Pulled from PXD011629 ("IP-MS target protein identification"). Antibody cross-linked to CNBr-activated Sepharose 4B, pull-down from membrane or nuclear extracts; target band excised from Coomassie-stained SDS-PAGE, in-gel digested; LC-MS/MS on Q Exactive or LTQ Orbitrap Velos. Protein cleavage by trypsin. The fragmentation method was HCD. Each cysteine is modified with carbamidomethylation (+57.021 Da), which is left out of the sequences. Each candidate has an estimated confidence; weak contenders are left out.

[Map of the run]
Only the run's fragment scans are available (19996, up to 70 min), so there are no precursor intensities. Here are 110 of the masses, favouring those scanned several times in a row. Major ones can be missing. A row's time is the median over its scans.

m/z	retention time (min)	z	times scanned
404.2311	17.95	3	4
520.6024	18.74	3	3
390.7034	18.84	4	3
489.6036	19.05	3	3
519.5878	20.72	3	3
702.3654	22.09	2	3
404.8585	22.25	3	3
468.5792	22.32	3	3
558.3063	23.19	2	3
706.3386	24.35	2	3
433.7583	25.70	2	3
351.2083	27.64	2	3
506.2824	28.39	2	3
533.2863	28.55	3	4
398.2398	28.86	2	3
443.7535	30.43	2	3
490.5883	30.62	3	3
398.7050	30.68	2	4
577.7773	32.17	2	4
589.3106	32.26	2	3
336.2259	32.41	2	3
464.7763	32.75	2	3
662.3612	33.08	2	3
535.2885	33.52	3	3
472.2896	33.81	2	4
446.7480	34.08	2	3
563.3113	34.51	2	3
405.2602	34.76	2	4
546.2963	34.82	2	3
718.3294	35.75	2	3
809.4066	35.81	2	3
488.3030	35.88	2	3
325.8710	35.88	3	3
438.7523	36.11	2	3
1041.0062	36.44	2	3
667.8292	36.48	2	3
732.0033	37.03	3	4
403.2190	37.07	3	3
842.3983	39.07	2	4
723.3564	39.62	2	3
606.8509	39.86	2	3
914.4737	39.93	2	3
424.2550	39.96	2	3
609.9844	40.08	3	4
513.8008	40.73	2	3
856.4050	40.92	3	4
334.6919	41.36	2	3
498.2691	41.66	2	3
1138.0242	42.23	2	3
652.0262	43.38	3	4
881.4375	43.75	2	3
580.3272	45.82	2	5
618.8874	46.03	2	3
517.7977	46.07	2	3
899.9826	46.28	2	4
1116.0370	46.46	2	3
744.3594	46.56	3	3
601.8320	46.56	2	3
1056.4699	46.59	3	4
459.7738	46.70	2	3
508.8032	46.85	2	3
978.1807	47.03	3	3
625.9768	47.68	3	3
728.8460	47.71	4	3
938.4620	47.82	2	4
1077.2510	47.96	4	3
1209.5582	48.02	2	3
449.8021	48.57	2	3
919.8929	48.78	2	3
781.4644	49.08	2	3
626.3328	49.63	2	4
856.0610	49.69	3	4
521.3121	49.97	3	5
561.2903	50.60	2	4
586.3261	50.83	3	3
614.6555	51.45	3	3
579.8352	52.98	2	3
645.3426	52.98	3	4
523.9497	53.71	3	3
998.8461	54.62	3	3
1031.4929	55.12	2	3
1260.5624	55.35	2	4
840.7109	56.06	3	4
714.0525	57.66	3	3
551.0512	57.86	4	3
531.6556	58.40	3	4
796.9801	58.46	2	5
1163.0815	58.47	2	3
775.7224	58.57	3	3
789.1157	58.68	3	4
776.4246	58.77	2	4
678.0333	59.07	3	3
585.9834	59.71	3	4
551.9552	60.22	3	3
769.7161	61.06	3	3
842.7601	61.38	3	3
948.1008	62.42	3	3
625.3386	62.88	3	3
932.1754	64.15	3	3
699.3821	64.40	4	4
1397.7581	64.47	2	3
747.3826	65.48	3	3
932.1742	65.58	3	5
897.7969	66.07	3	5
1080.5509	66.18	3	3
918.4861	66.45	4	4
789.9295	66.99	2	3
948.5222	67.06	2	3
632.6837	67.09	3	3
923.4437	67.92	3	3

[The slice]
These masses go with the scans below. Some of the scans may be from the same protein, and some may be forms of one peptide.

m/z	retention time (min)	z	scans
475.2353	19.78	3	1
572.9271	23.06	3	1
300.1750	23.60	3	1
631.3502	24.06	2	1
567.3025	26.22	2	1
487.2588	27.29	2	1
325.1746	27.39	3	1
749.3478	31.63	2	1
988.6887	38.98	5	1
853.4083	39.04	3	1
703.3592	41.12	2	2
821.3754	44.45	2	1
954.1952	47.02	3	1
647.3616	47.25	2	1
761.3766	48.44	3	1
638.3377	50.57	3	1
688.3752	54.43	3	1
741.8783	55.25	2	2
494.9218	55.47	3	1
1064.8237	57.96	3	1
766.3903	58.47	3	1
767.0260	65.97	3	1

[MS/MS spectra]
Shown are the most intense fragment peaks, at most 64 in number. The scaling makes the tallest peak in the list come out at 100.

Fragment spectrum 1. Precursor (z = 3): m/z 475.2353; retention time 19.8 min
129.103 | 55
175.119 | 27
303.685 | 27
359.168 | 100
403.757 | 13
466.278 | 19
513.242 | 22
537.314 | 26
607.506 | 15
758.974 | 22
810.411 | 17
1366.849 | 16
Suggested sequence: RSDPGTSGEAYKR (prob. 99%)
Labelled peaks:
175.119,y1
359.168,b3
466.278,y3
513.242,b5
537.314,y4
810.411,y7

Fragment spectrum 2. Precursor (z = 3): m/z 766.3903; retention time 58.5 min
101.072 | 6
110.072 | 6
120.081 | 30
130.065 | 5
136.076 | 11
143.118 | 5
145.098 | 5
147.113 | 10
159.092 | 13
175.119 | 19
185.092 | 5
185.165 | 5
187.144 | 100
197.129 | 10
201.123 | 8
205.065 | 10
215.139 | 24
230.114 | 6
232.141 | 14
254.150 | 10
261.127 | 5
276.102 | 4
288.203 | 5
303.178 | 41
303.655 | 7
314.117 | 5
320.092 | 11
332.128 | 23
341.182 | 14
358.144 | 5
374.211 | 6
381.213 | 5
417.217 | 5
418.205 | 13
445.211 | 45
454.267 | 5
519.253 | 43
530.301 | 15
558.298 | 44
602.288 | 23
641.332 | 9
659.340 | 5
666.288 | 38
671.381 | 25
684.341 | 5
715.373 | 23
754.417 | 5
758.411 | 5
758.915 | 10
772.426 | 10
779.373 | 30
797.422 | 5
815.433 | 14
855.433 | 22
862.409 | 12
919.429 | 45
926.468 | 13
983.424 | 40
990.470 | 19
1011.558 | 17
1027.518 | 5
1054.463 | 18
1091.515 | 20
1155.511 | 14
Suggested sequence: TLPSM(+15.99)LILSGLTAGM(+31.99)LMTDAGR (prob. 55%) / TLPSM(+15.99)LILSGLTAGMLM(+31.99)TDAGR (prob. 30%)
The fragments leave the site open.
Labelled peaks (first sequence):
175.119,y1
187.144,a2
197.129,b2-H2O
215.139,b2
230.114,int. TAG
232.141,y2
303.178,y3
314.117,int. PSM(+15.99)-H2O
332.128,int. PSM(+15.99)
374.211,int. M(+15.99)LI
381.213,b4-H2O
418.205,y4
445.211,int. LPSM(+15.99)
519.253,y5
558.298,int. PSM(+15.99)LI
641.332,b6-H2O
659.340,b6
671.381,int. PSM(+15.99)LIL
754.417,b7-H2O
772.426,b7
983.424,y9
1011.558,b10-H2O
1054.463,y10
1155.511,y11

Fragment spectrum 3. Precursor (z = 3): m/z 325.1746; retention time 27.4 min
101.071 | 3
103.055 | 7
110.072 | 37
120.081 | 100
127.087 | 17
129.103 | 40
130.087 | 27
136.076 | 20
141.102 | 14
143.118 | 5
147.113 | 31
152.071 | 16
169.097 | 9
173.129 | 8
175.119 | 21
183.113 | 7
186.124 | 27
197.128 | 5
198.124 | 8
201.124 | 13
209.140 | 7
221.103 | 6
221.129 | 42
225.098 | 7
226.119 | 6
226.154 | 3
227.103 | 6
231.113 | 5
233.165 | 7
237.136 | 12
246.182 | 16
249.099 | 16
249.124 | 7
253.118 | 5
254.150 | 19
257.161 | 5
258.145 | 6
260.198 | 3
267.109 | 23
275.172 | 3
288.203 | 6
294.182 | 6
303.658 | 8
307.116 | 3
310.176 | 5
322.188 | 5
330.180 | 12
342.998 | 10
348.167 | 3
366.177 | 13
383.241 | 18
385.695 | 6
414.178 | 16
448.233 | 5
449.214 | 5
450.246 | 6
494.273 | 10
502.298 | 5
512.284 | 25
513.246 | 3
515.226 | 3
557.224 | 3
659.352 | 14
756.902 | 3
Suggested sequence: NVTFEHVK (prob. 99%)
Labelled peaks:
110.072,imm. H
120.081,imm. F
129.103,y1-H2O
130.087,y1-NH3
147.113,y1
186.124,a2
246.182,y2
330.180,y5++
348.167,int. EHV-H2O
366.177,int. EHV
383.241,y3
414.178,int. FEH
494.273,y4-H2O
512.284,y4
513.246,int. FEHV
515.226,int. TFEH
659.352,y5

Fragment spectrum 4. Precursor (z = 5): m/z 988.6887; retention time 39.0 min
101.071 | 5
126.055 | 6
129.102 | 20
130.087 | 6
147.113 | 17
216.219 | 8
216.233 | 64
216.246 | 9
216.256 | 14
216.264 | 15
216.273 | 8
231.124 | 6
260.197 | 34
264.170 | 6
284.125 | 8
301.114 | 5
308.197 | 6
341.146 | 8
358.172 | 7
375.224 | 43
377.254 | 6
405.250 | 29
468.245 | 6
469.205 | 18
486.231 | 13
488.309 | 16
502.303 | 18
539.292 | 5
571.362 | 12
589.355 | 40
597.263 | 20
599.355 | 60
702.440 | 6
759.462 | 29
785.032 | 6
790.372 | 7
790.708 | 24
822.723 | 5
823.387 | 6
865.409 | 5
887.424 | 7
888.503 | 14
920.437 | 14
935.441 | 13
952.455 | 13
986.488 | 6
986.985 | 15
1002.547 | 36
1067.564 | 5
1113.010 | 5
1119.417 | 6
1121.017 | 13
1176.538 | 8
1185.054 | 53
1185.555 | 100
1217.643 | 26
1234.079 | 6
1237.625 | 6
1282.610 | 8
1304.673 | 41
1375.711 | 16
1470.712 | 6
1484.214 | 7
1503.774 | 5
Suggested sequence: no peptide assigned

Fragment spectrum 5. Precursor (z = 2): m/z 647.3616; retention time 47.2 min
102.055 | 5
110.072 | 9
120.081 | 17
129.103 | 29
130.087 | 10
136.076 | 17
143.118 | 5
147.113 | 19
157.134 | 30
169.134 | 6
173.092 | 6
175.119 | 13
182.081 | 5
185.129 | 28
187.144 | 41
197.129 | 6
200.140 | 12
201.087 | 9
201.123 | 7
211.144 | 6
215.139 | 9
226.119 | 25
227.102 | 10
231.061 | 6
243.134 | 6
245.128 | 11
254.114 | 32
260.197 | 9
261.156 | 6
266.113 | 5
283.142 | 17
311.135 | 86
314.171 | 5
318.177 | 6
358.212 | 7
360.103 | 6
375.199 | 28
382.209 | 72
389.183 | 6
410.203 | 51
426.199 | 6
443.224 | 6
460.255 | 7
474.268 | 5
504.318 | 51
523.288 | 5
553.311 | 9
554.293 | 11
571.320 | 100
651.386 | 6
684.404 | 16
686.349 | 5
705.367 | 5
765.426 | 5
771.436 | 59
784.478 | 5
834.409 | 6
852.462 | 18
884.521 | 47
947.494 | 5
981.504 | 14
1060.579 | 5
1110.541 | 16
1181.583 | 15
Suggested sequence: (-17.03)-QAAGVISLPVGGNK (prob. 99%)
Labelled peaks:
129.103,y1-H2O
130.087,y1-NH3
147.113,y1
169.134,int. PV-CO
197.129,int. PV
201.123,int. IS
211.144,int. LP
226.119,a3
254.114,b3
261.156,y2
283.142,a4
311.135,b4
318.177,y3
375.199,y4
382.209,a5
410.203,b5
474.268,y5
523.288,b6
554.293,y6-NH3
571.320,y6
684.404,y7
771.436,y8
884.521,y9
Probable second peptide in the scan: IAEESNFPFIK/2 at m/z 647.84, with b2 185.129, y2 260.197, b3 314.171, y4 504.318, y5 651.386, y6 765.426, y7 852.462, y8 981.504, y9 1110.541, y10 1181.583

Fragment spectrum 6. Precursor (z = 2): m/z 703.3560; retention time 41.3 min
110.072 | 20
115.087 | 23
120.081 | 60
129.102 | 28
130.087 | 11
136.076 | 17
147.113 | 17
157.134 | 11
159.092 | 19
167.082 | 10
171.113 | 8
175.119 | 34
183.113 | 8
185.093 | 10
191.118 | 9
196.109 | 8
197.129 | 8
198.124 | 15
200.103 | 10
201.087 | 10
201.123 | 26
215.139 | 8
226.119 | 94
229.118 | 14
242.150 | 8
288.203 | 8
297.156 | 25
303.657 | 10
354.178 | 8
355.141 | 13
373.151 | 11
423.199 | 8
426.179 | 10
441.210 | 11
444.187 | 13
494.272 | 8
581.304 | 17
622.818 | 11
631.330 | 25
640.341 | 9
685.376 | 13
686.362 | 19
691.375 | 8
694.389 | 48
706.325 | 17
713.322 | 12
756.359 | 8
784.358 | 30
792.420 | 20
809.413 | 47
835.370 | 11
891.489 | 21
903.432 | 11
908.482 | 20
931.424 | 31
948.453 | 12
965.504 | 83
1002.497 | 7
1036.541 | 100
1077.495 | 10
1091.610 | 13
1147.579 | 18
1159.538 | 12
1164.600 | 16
Suggested sequence: GSPQAGVDLSFATR (prob. 99%)
Labelled peaks:
120.081,imm. F
167.082,int. SP-H2O
175.119,y1
183.113,int. LS-H2O
185.093,int. SP
198.124,int. PQ-CO
200.103,int. QA
201.123,int. LS
226.119,int. PQ
229.118,int. DL
297.156,int. PQA
354.178,int. PQAG
423.199,b5-H2O
441.210,b5
494.272,y4
581.304,y5
622.818,y12-NH3++
631.330,y12++
694.389,y6
809.413,y7
908.482,y8
965.504,y9
1036.541,y10
1147.579,y11-NH3
1164.600,y11

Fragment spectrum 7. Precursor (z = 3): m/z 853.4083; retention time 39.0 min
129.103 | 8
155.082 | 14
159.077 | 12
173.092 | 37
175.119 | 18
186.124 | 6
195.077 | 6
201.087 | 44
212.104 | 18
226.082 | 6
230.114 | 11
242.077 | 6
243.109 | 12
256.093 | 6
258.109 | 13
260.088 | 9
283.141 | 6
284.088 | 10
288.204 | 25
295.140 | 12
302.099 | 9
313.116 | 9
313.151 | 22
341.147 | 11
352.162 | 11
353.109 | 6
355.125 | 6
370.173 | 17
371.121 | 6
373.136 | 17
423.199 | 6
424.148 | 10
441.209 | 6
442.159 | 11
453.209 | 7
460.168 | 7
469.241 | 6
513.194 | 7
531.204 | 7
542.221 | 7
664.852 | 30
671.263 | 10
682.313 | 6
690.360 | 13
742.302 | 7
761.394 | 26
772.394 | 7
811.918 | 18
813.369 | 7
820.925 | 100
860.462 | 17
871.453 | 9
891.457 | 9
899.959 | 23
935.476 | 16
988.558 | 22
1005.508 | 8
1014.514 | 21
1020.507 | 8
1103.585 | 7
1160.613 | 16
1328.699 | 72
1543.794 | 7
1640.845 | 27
Suggested sequence: AEGDSAGTAGTPGGTPAGDKVASWELR (prob. 99%)
Labelled peaks:
155.082,int. PG
159.077,int. SA
173.092,a2
175.119,y1
201.087,b2
212.104,int. PGG
230.114,a3
242.077,int. GDS-H2O
258.109,b3
260.088,int. GDS
284.088,int. EGD-H2O
288.204,y2
302.099,int. EGD
313.151,int. GTPG
341.147,int. PAGD
355.125,b4-H2O
373.136,b4
442.159,b5-H2O
460.168,b5
469.241,int. PAGDK
513.194,b6-H2O
531.204,b6
664.852,y12++
671.263,b8-H2O
690.360,y5
742.302,b9-H2O
761.394,y6
772.394,y15++
811.918,y16-H2O++
820.925,y16++
860.462,y7
871.453,y17++
899.959,y18++
935.476,y19++
988.558,y8
1005.508,y21-H2O++
1014.514,y21++
1103.585,y9
1160.613,y10
1328.699,y12
1543.794,y15
1640.845,y16

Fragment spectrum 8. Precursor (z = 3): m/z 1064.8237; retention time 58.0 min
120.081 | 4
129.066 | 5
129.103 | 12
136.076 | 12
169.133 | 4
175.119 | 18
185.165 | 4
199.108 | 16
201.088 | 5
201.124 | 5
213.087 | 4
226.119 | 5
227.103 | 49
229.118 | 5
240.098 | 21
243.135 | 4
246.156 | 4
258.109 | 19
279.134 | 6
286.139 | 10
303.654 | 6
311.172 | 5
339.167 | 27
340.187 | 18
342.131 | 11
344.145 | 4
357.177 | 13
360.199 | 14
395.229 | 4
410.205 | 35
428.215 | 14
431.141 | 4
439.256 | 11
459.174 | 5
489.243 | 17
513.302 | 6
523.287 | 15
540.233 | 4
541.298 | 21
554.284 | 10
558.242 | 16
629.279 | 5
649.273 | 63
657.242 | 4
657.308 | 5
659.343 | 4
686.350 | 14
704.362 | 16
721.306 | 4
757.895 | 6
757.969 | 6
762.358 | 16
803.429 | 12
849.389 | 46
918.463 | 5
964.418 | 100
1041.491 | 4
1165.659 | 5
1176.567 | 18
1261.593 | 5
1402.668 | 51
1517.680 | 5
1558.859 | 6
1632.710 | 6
Suggested sequence: EQVALYVDLDDVAEDDPELVDSICENAR (prob. 99%)
Labelled peaks:
136.076,imm. Y
175.119,y1
199.108,int. PE-CO
201.088,int. AE
201.124,int. SI
213.087,int. DP
227.103,int. PE
229.118,int. DL
240.098,b2-H2O
243.135,int. EL
246.156,y2
258.109,b2
286.139,int. DVA
339.167,b3-H2O
340.187,int. PEL
342.131,int. DPE
344.145,int. DLD
357.177,b3
360.199,y3
410.205,b4-H2O
428.215,b4
431.141,int. AEDD
439.256,int. PELV
459.174,int. DLDD
489.243,y4
513.302,a5
523.287,b5-H2O
541.298,b5
554.284,int. PELVD
649.273,y5
686.350,b6-H2O
704.362,b6
762.358,y6
803.429,b7
849.389,y7
918.463,b8
964.418,y8
1176.567,y10
1261.593,b11
1402.668,y12
1517.680,y13
1632.710,y14

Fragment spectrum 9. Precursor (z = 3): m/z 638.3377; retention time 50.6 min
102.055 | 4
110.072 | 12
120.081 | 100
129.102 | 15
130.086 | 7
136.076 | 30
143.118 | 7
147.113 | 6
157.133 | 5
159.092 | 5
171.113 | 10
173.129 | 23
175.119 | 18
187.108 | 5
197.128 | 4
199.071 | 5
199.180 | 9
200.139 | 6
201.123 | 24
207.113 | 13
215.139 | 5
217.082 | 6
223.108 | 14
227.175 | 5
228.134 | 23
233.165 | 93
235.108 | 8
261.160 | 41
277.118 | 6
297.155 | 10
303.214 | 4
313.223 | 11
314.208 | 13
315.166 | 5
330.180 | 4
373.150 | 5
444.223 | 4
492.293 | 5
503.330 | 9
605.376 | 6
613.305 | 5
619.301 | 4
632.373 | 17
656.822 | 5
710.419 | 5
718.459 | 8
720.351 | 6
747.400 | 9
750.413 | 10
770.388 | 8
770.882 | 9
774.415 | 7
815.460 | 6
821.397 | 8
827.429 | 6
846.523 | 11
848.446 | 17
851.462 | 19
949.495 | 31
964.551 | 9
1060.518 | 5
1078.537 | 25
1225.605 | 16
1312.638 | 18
Suggested sequence: no reliable match

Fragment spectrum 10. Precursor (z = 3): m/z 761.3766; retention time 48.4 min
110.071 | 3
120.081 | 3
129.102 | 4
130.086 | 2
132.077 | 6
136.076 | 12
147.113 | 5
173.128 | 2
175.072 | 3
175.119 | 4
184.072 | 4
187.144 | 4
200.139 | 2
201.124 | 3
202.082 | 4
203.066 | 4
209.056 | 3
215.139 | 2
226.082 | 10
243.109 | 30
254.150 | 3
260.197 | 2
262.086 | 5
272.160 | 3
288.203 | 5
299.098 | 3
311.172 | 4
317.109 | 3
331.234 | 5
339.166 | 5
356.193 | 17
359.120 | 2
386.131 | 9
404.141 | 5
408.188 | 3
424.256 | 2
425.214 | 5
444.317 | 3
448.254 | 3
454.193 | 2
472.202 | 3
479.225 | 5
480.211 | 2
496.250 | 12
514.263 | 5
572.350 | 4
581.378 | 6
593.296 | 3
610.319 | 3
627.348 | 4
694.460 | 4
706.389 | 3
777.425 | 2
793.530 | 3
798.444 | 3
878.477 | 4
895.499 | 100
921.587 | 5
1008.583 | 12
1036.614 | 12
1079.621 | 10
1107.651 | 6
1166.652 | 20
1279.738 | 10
Suggested sequence: DSNSLAYYNM(+15.99)AN(+0.98)GAVIHLALK (prob. 99%)
Labelled peaks:
110.071,imm. H
129.102,y1-H2O
130.086,y1-NH3
136.076,imm. Y
147.113,y1
175.072,a2
203.066,b2
254.150,int. SLA-H2O
260.197,y2
272.160,int. SLA
299.098,b3-H2O
317.109,b3
331.234,y3
386.131,b4-H2O
404.141,b4
444.317,y4
581.378,y5
694.460,y6
793.530,y7
921.587,y9
1036.614,y10
1107.651,y11

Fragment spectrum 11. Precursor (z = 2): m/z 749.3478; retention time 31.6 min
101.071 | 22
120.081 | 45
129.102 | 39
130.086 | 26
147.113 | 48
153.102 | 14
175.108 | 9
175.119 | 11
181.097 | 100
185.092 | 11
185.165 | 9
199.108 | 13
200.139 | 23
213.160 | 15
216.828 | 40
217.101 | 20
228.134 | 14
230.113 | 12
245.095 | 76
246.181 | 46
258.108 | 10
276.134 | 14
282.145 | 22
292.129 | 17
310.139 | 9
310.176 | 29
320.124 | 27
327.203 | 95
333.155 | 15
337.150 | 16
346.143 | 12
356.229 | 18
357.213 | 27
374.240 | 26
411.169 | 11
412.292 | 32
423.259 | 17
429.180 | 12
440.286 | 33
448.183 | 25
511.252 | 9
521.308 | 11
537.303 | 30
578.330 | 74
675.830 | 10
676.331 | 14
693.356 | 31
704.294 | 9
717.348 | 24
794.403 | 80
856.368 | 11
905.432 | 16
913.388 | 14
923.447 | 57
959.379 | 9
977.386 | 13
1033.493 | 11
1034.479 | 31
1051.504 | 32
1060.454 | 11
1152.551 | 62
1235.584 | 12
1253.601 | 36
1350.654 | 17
Suggested sequence: M(+15.99)PTTQETDGFQVK (prob. 99%)
Labelled peaks:
101.071,imm. Q
120.081,imm. F
129.102,y1-H2O
130.086,y1-NH3
147.113,y1
181.097,b2-CH4SO
199.108,int. PT
200.139,int. QV-CO
217.101,a2
228.134,int. QV
230.113,int. TQ
245.095,b2
246.181,y2
258.108,int. QE
276.134,int. FQ
282.145,b3-CH4SO
320.124,int. DGF
333.155,int. GFQ
346.143,b3
356.229,y3-H2O
357.213,y3-NH3
374.240,y3
429.180,b4-H2O
448.183,int. DGFQ
511.252,b5-CH4SO
521.308,y4
578.330,y5
675.830,y12++
676.331,y6-NH3
693.356,y6
704.294,b6
717.348,precursor-CH4SO++
794.403,y7
856.368,b8-CH4SO
905.432,y8-H2O
913.388,b9-CH4SO
923.447,y8
959.379,b9-H2O
977.386,b9
1033.493,y9-H2O
1034.479,y9-NH3
1051.504,y9
1060.454,b10-CH4SO
1152.551,y10
1235.584,y11-H2O
1253.601,y11
1350.654,y12

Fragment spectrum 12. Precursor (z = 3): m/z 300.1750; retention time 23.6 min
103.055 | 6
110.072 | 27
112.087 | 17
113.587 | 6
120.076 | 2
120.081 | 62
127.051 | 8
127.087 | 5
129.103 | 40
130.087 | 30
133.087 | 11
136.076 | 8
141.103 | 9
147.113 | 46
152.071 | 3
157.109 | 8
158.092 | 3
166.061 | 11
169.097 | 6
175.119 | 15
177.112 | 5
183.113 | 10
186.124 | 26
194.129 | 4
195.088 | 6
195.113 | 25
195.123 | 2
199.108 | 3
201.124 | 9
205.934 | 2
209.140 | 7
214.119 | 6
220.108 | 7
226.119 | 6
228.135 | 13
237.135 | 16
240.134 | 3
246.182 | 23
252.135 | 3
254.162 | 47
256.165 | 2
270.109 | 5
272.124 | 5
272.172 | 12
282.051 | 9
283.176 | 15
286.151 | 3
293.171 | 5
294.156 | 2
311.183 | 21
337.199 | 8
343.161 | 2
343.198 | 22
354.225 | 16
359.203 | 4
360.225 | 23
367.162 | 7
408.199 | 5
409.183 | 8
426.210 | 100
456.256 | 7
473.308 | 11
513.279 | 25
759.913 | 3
Suggested sequence: RPGDLNVK (prob. 99%)
Labelled peaks:
112.087,imm. R-NH3
129.103,y1-H2O
130.087,y1-NH3
147.113,y1
186.124,int. NV-CO
214.119,int. NV
228.135,int. LN
237.135,b2-NH3
246.182,y2
254.162,b2
270.109,int. PGD
293.171,b3-H2O
294.156,b3-NH3
311.183,b3
343.161,int. DLN
343.198,y3-NH3
360.225,y3
408.199,b4-H2O
409.183,b4-NH3
426.210,b4
473.308,y4

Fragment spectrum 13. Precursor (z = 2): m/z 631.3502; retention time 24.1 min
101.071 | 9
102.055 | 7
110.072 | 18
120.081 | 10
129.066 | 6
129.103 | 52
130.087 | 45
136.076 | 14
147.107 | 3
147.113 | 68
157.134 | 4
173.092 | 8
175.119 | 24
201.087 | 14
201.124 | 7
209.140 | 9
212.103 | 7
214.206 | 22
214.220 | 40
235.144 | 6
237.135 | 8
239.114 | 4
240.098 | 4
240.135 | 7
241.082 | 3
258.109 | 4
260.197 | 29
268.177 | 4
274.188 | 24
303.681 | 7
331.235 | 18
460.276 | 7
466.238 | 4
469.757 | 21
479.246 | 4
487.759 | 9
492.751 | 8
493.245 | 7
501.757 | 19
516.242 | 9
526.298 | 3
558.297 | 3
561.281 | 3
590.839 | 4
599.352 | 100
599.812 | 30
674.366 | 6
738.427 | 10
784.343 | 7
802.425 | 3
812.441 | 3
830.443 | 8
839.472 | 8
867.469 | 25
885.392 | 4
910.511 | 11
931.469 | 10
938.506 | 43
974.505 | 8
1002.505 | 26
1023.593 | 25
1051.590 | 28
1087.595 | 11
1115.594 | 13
Suggested sequence: KRM(+15.99)EIQEAIK (prob. 99%)
Labelled peaks:
101.071,imm. Q
102.055,imm. E
129.103,y1-H2O
130.087,y1-NH3
147.113,y1
260.197,y2
268.177,b2-NH3
331.235,y3
460.276,y4
466.238,b7++
492.751,b8-H2O++
493.245,b8-NH3++
501.757,b8++
558.297,b9++
561.281,b4
599.352,precursor-CH4SO++
674.366,b5
738.427,b6-CH4SO
802.425,b6
867.469,b7-CH4SO
931.469,b7
938.506,b8-CH4SO
974.505,a8
1002.505,b8
1051.590,b9-CH4SO
1087.595,a9
1115.594,b9

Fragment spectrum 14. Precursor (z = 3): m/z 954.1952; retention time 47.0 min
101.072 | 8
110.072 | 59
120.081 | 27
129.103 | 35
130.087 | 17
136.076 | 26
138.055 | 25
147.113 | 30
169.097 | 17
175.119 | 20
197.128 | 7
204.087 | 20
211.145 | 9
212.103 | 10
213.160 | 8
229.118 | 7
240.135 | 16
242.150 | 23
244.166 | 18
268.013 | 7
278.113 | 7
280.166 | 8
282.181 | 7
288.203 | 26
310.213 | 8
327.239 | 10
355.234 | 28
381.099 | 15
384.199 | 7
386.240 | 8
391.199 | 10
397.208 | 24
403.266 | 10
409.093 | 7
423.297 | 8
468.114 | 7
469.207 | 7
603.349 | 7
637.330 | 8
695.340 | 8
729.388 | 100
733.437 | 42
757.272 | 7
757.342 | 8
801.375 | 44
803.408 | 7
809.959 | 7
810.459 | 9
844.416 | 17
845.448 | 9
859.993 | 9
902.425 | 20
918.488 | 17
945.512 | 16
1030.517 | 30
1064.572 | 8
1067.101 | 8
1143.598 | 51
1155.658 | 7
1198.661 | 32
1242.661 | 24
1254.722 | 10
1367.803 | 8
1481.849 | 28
Suggested sequence: LAGLLQHPDPIVINHVISVDPNDQKK (prob. 99%)
Labelled peaks:
101.072,imm. Q
110.072,imm. H
129.103,y1-H2O
130.087,y1-NH3
147.113,y1
211.145,int. PI
212.103,int. PN
213.160,int. IV
242.150,b3
310.213,int. PIV
327.239,a4
355.234,b4
386.240,y3-NH3
403.266,y3
423.297,int. PIVI
729.388,y6
733.437,b7
809.959,b15++
810.459,b15++ 13C
844.416,y7
945.512,b9
1030.517,y9
1064.572,y19++
1143.598,y10
1155.658,b11
1242.661,y11
1254.722,b12
1367.803,b13
1481.849,b14

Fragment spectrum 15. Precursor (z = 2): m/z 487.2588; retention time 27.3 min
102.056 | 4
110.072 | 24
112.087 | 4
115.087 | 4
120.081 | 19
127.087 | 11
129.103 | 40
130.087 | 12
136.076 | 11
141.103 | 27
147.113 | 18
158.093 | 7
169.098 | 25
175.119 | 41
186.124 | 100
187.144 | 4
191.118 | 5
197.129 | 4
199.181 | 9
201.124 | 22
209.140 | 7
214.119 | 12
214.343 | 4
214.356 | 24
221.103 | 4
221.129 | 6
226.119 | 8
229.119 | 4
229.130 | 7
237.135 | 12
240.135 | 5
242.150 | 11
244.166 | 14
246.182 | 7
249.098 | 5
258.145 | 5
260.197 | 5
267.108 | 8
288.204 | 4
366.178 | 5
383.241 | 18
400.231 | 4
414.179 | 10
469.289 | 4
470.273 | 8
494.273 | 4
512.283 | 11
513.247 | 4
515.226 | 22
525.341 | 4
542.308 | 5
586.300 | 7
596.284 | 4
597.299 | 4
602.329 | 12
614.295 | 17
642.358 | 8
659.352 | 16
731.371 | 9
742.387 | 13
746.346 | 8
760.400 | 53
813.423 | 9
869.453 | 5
The same neutral mass as scan 3, at another charge and at about the same time. Recurring here: that scan's y1, y2, y3, y4 and y5.
Suggested sequence: NVTFEHVK (prob. 99%)
Labelled peaks:
102.056,imm. E
110.072,imm. H
120.081,imm. F
129.103,y1-H2O
130.087,y1-NH3
147.113,y1
186.124,a2
214.119,b2
246.182,y2
366.178,int. EHV
383.241,y3
414.179,int. FEH
494.273,y4-H2O
512.283,y4
513.247,int. FEHV
515.226,int. TFEH
659.352,y5
742.387,y6-H2O
760.400,y6

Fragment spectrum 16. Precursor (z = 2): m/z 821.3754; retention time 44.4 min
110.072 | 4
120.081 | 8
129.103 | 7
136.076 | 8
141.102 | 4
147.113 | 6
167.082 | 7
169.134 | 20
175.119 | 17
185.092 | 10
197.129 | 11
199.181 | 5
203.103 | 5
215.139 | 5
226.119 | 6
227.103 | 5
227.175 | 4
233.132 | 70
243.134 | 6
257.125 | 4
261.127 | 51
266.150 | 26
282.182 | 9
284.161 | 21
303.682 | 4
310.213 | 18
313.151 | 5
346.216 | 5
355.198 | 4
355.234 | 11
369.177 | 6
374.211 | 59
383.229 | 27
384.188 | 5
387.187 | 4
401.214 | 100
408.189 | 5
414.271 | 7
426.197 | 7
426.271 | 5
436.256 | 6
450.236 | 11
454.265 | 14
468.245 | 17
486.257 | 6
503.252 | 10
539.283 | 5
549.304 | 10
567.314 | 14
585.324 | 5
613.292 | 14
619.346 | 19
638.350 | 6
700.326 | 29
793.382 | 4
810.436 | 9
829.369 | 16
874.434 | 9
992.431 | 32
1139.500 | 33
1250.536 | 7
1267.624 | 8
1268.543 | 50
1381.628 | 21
Suggested sequence: M(+15.99)LIEFYESPDPER (prob. 99%)
Labelled peaks:
120.081,imm. F
136.076,imm. Y
167.082,int. SP-H2O
175.119,y1
185.092,int. SP
197.129,b2-CH4SO
199.181,int. LI-CO
215.139,int. IE-CO
227.103,int. PE
227.175,int. LI
233.132,a2
243.134,int. IE
261.127,b2
310.213,b3-CH4SO
346.216,a3
374.211,b3
384.188,y3-NH3
401.214,y3
503.252,b4
613.292,y5
700.326,y6
829.369,y7
992.431,y8
1139.500,y9
1250.536,y10-H2O
1268.543,y10
1381.628,y11

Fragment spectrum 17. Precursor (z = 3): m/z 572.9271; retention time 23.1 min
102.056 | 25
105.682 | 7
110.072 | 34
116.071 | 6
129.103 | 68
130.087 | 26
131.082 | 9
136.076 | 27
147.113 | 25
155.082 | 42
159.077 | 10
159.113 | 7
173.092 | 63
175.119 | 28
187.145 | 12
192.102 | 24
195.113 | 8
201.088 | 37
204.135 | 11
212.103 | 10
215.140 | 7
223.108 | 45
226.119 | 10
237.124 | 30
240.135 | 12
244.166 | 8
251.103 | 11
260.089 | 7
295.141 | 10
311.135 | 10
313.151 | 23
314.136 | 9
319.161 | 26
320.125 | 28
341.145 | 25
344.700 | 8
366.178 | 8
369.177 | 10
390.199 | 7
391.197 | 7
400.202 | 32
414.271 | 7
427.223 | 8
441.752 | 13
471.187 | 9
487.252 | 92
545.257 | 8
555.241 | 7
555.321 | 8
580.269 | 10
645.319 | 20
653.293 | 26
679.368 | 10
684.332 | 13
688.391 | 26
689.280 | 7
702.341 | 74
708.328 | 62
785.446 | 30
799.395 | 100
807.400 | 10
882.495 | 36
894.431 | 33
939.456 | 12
Against scan 7, the neutral mass is about 841.44 Da lighter. The peaks in common include that scan's b2. Shifted by that mass: scan 7's y8 to 147.113 (y1 here), y10 to 319.161 (y3 here), y12 to 487.252 (y5 here), y15 to 702.341 (y8 here), y16 to 799.395 (y9 here).
Suggested sequence: AEGDSAGTAGTPGGTPAGDK (prob. 90%)
Labelled peaks:
102.056,imm. E
129.103,y1-H2O
130.087,y1-NH3
147.113,y1
173.092,a2
201.088,b2
212.103,int. PGG
226.119,int. PAG
260.089,int. GDS
313.151,int. GTPG
319.161,y3
341.145,int. PAGD
390.199,y4
391.197,y9-H2O++
400.202,y9++
487.252,y5
645.319,y7
684.332,y8-H2O
689.280,b8
702.341,y8
799.395,y9
939.456,y11-H2O

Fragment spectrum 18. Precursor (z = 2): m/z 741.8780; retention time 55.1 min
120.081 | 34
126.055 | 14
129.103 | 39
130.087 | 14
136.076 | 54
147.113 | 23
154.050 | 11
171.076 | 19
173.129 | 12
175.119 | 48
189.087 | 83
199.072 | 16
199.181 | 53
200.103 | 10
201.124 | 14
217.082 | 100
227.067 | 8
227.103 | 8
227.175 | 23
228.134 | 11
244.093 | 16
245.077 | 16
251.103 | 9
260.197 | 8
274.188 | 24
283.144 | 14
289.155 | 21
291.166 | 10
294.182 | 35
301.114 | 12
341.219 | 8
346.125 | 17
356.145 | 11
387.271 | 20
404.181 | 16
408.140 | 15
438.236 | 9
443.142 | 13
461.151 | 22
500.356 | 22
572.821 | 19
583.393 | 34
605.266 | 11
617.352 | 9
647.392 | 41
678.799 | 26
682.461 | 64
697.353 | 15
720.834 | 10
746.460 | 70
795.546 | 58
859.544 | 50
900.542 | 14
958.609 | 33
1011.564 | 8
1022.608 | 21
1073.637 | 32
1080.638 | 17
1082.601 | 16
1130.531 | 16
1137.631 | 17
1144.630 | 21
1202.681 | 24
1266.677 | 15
Suggested sequence: SEEDYLVM(+15.99)IIVR (prob. 99%)
Labelled peaks:
136.076,imm. Y
175.119,y1
189.087,a2
199.072,b2-H2O
199.181,int. II-CO
217.082,b2
227.067,int. ED-H2O
227.175,int. II
245.077,int. ED
274.188,y2
346.125,b3
387.271,y3
408.140,int. EDY
443.142,b4-H2O
461.151,b4
500.356,y4
583.393,y5-CH4SO
647.392,y5
682.461,y6-CH4SO
746.460,y6
795.546,y7-CH4SO
859.544,y7
958.609,y8-CH4SO
1022.608,y8
1073.637,y9-CH4SO
1137.631,y9
1202.681,y10-CH4SO
1266.677,y10

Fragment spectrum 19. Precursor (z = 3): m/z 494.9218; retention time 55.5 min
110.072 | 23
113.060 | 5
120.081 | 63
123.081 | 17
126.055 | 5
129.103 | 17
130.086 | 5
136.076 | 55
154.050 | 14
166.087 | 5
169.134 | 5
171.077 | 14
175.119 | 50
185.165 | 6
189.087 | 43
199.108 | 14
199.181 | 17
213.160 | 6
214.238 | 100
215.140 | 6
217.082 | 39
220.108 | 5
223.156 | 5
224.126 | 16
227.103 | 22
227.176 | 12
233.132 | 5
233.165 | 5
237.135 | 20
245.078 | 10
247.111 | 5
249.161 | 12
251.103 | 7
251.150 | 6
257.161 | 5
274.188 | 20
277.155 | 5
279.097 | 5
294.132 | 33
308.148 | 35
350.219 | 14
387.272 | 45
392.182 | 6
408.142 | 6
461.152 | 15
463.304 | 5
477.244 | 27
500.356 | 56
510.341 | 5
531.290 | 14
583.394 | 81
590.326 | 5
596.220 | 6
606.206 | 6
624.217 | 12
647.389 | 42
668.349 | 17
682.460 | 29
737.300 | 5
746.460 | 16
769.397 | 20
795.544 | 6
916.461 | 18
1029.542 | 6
Same neutral mass as scan 18, in a different charge state and at about the same time. Recurring here: scan 18's b2, b4, y1, y2, y3, y4, y5 and y6.
Suggested sequence: SEEDYLVM(+15.99)IIVR (prob. 99%)
Labelled peaks:
136.076,imm. Y
175.119,y1
189.087,a2
217.082,b2
257.161,y2-NH3
274.188,y2
387.272,y3
392.182,int. DYL
408.142,int. EDY
461.152,b4
500.356,y4
583.394,y5-CH4SO
596.220,a5
606.206,b5-H2O
624.217,b5
647.389,y5
682.460,y6-CH4SO
737.300,b6
746.460,y6
795.544,y7-CH4SO
Probable second peptide in the scan: LLVHLFPELFTHENLR/4 at m/z 495.28, with b2 227.176, b4 463.304, y4 531.290, y5 668.349, y6 769.397, y7 916.461, y8 1029.542

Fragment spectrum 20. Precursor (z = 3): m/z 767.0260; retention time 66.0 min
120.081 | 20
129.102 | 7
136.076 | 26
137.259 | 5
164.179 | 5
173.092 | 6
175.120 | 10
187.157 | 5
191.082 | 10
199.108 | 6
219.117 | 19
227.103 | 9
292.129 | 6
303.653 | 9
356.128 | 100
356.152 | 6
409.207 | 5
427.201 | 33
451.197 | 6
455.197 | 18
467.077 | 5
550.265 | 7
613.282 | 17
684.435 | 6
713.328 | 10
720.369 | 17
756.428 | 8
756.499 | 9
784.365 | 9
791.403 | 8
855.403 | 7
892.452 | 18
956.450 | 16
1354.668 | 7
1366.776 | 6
Suggested sequence: (-17.03)-QPM(+15.99)VPESLADYITAAYVEM(+15.99)R (prob. 90%)
Labelled peaks:
136.076,imm. Y
173.092,int. TA
175.120,y1
191.082,b2-H2O
199.108,int. PE-CO
227.103,int. PE
292.129,b3-CH4SO
356.128,b3
427.201,a4
451.197,y3
455.197,b4
550.265,y4
613.282,int. PESLAD
713.328,y5
720.369,y6-CH4SO
784.365,y6
791.403,y7-CH4SO
855.403,y7
892.452,y8-CH4SO
956.450,y8
1354.668,y12-CH4SO

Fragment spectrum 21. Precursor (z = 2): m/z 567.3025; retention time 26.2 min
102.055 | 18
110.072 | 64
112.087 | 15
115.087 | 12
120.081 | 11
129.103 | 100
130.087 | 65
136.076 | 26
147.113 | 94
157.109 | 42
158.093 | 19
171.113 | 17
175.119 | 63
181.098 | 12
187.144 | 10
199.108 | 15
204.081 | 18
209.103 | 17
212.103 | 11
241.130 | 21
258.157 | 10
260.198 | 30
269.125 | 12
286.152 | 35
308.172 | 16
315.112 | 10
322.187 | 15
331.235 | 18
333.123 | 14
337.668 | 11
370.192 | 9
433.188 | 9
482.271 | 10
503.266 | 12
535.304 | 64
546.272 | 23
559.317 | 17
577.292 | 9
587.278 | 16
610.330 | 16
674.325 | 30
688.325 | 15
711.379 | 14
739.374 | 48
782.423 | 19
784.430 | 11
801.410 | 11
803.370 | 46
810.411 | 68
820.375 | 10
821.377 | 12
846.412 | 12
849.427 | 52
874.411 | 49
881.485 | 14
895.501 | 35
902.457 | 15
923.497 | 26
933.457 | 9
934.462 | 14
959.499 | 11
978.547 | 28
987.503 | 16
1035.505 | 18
Relative to scan 13, this peptide measures about 128.10 Da lighter. The peaks in common include that scan's y1, y2 and y3. Shifted by that mass: scan 13's b4 to 433.188 (b3 here), b5 to 546.272 (b4 here), b6 to 674.325 (b5 here), b7 to 803.370 (b6 here), b8 to 874.411 (b7 here).
Suggested sequence: RM(+15.99)EIQEAIK (prob. 98%)
Labelled peaks:
102.055,imm. E
112.087,imm. R-NH3
129.103,y1-H2O
130.087,y1-NH3
147.113,y1
260.198,y2
331.235,y3
337.668,b5++
433.188,b3
482.271,b4-CH4SO
535.304,precursor-CH4SO++
546.272,b4
610.330,b5-CH4SO
674.325,b5
739.374,b6-CH4SO
803.370,b6
810.411,b7-CH4SO
846.412,a7
874.411,b7
923.497,b8-CH4SO
959.499,a8
987.503,b8

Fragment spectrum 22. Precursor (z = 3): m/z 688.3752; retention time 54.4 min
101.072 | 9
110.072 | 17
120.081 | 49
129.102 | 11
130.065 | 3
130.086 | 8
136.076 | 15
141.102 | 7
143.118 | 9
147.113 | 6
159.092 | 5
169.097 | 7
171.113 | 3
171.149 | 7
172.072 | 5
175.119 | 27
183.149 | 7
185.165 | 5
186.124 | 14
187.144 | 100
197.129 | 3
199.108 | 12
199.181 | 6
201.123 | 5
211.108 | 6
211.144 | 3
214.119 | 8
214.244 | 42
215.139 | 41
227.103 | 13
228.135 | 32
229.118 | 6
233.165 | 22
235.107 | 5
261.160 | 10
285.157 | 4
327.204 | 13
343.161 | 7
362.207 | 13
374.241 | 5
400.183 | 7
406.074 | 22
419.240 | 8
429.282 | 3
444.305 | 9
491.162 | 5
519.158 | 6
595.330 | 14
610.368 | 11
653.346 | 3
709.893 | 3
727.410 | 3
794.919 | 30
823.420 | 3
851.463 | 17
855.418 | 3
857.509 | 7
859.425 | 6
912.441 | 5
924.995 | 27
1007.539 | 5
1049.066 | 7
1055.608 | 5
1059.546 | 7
Suggested sequence: TLFLGNLDITVTESDLRR (prob. 90%)
Labelled peaks:
120.081,imm. F
143.118,int. LG-CO
171.113,int. LG
172.072,int. GN
175.119,y1
187.144,a2
197.129,b2-H2O
201.123,int. TV
215.139,b2
228.135,int. NL
229.118,int. LD
233.165,int. LF-CO
261.160,int. LF
285.157,int. LGN
343.161,int. NLD
362.207,b3
374.241,int. LFL
400.183,int. GNLD
444.305,y3
595.330,y10++
794.919,y14++
851.463,y15++
859.425,y7-NH3
924.995,y16++
1059.546,y9-NH3

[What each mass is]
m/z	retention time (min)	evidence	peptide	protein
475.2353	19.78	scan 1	RSDPGTSGEAYKR	PARL
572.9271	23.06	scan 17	AEGDSAGTAGTPGGTPAGDK	SMARCD2
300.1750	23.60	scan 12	RPGDLNVK	SMARCD2
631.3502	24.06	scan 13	KRM(+15.99)EIQEAIK	SMARCD2
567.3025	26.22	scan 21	RM(+15.99)EIQEAIK	SMARCD2
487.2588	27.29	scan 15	NVTFEHVK	YME1L1
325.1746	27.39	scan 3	NVTFEHVK	YME1L1
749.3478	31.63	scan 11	M(+15.99)PTTQETDGFQVK	SMARCD2
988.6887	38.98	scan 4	unassigned	-
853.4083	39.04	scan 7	AEGDSAGTAGTPGGTPAGDKVASWELR	SMARCD2
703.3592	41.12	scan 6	GSPQAGVDLSFATR	SNTB1
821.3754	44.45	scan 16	M(+15.99)LIEFYESPDPER	AGPAT5
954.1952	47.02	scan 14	LAGLLQHPDPIVINHVISVDPNDQKK	SMARCD2
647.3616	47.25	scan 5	(-17.03)-QAAGVISLPVGGNK	RBM15
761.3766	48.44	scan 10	DSNSLAYYNM(+15.99)AN(+0.98)GAVIHLALK	SF3A1
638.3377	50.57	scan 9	unassigned	-
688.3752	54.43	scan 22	TLFLGNLDITVTESDLRR	RBM15
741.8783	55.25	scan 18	SEEDYLVM(+15.99)IIVR	RBM15
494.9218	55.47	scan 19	SEEDYLVM(+15.99)IIVR	RBM15
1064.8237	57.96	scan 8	EQVALYVDLDDVAEDDPELVDSICENAR	MCM7
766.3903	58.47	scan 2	TLPSM(+15.99)LILSGLTAGM(+31.99)LMTDAGR (site uncertain)	AGPAT5
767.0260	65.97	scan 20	(-17.03)-QPM(+15.99)VPESLADYITAAYVEM(+15.99)R	MCM7

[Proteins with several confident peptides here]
- Scans 2 and 16: 2 peptides of 1-acyl-sn-glycerol-3-phosphate acyltransferase epsilon (AGPAT5, Q9NUQ2, Homo sapiens). These scans cover residues 291-303 and 321-342 of its 364 residues.
- Scans 5, 18, 19 and 22: 3 peptides of RNA-binding protein 15 (RBM15, Q96T37, Homo sapiens). These scans cover residues 375-392, 899-912 and 943-954 of its 977 residues.
- Scans 7, 11, 12, 13, 14, 17 and 21: 7 peptides of SWI/SNF-related matrix-associated actin-dependent regulator of chromatin subfamily D member 2 (SMARCD2, Q92925, Homo sapiens). These scans cover residues 176-185, 207-233, 277-297 and 377-402 of its 531 residues.
- Scans 8 and 20: 2 peptides of DNA replication licensing factor MCM7 (MCM7, P33993, Homo sapiens). These scans cover residues 44-71 and 570-589 of its 719 residues.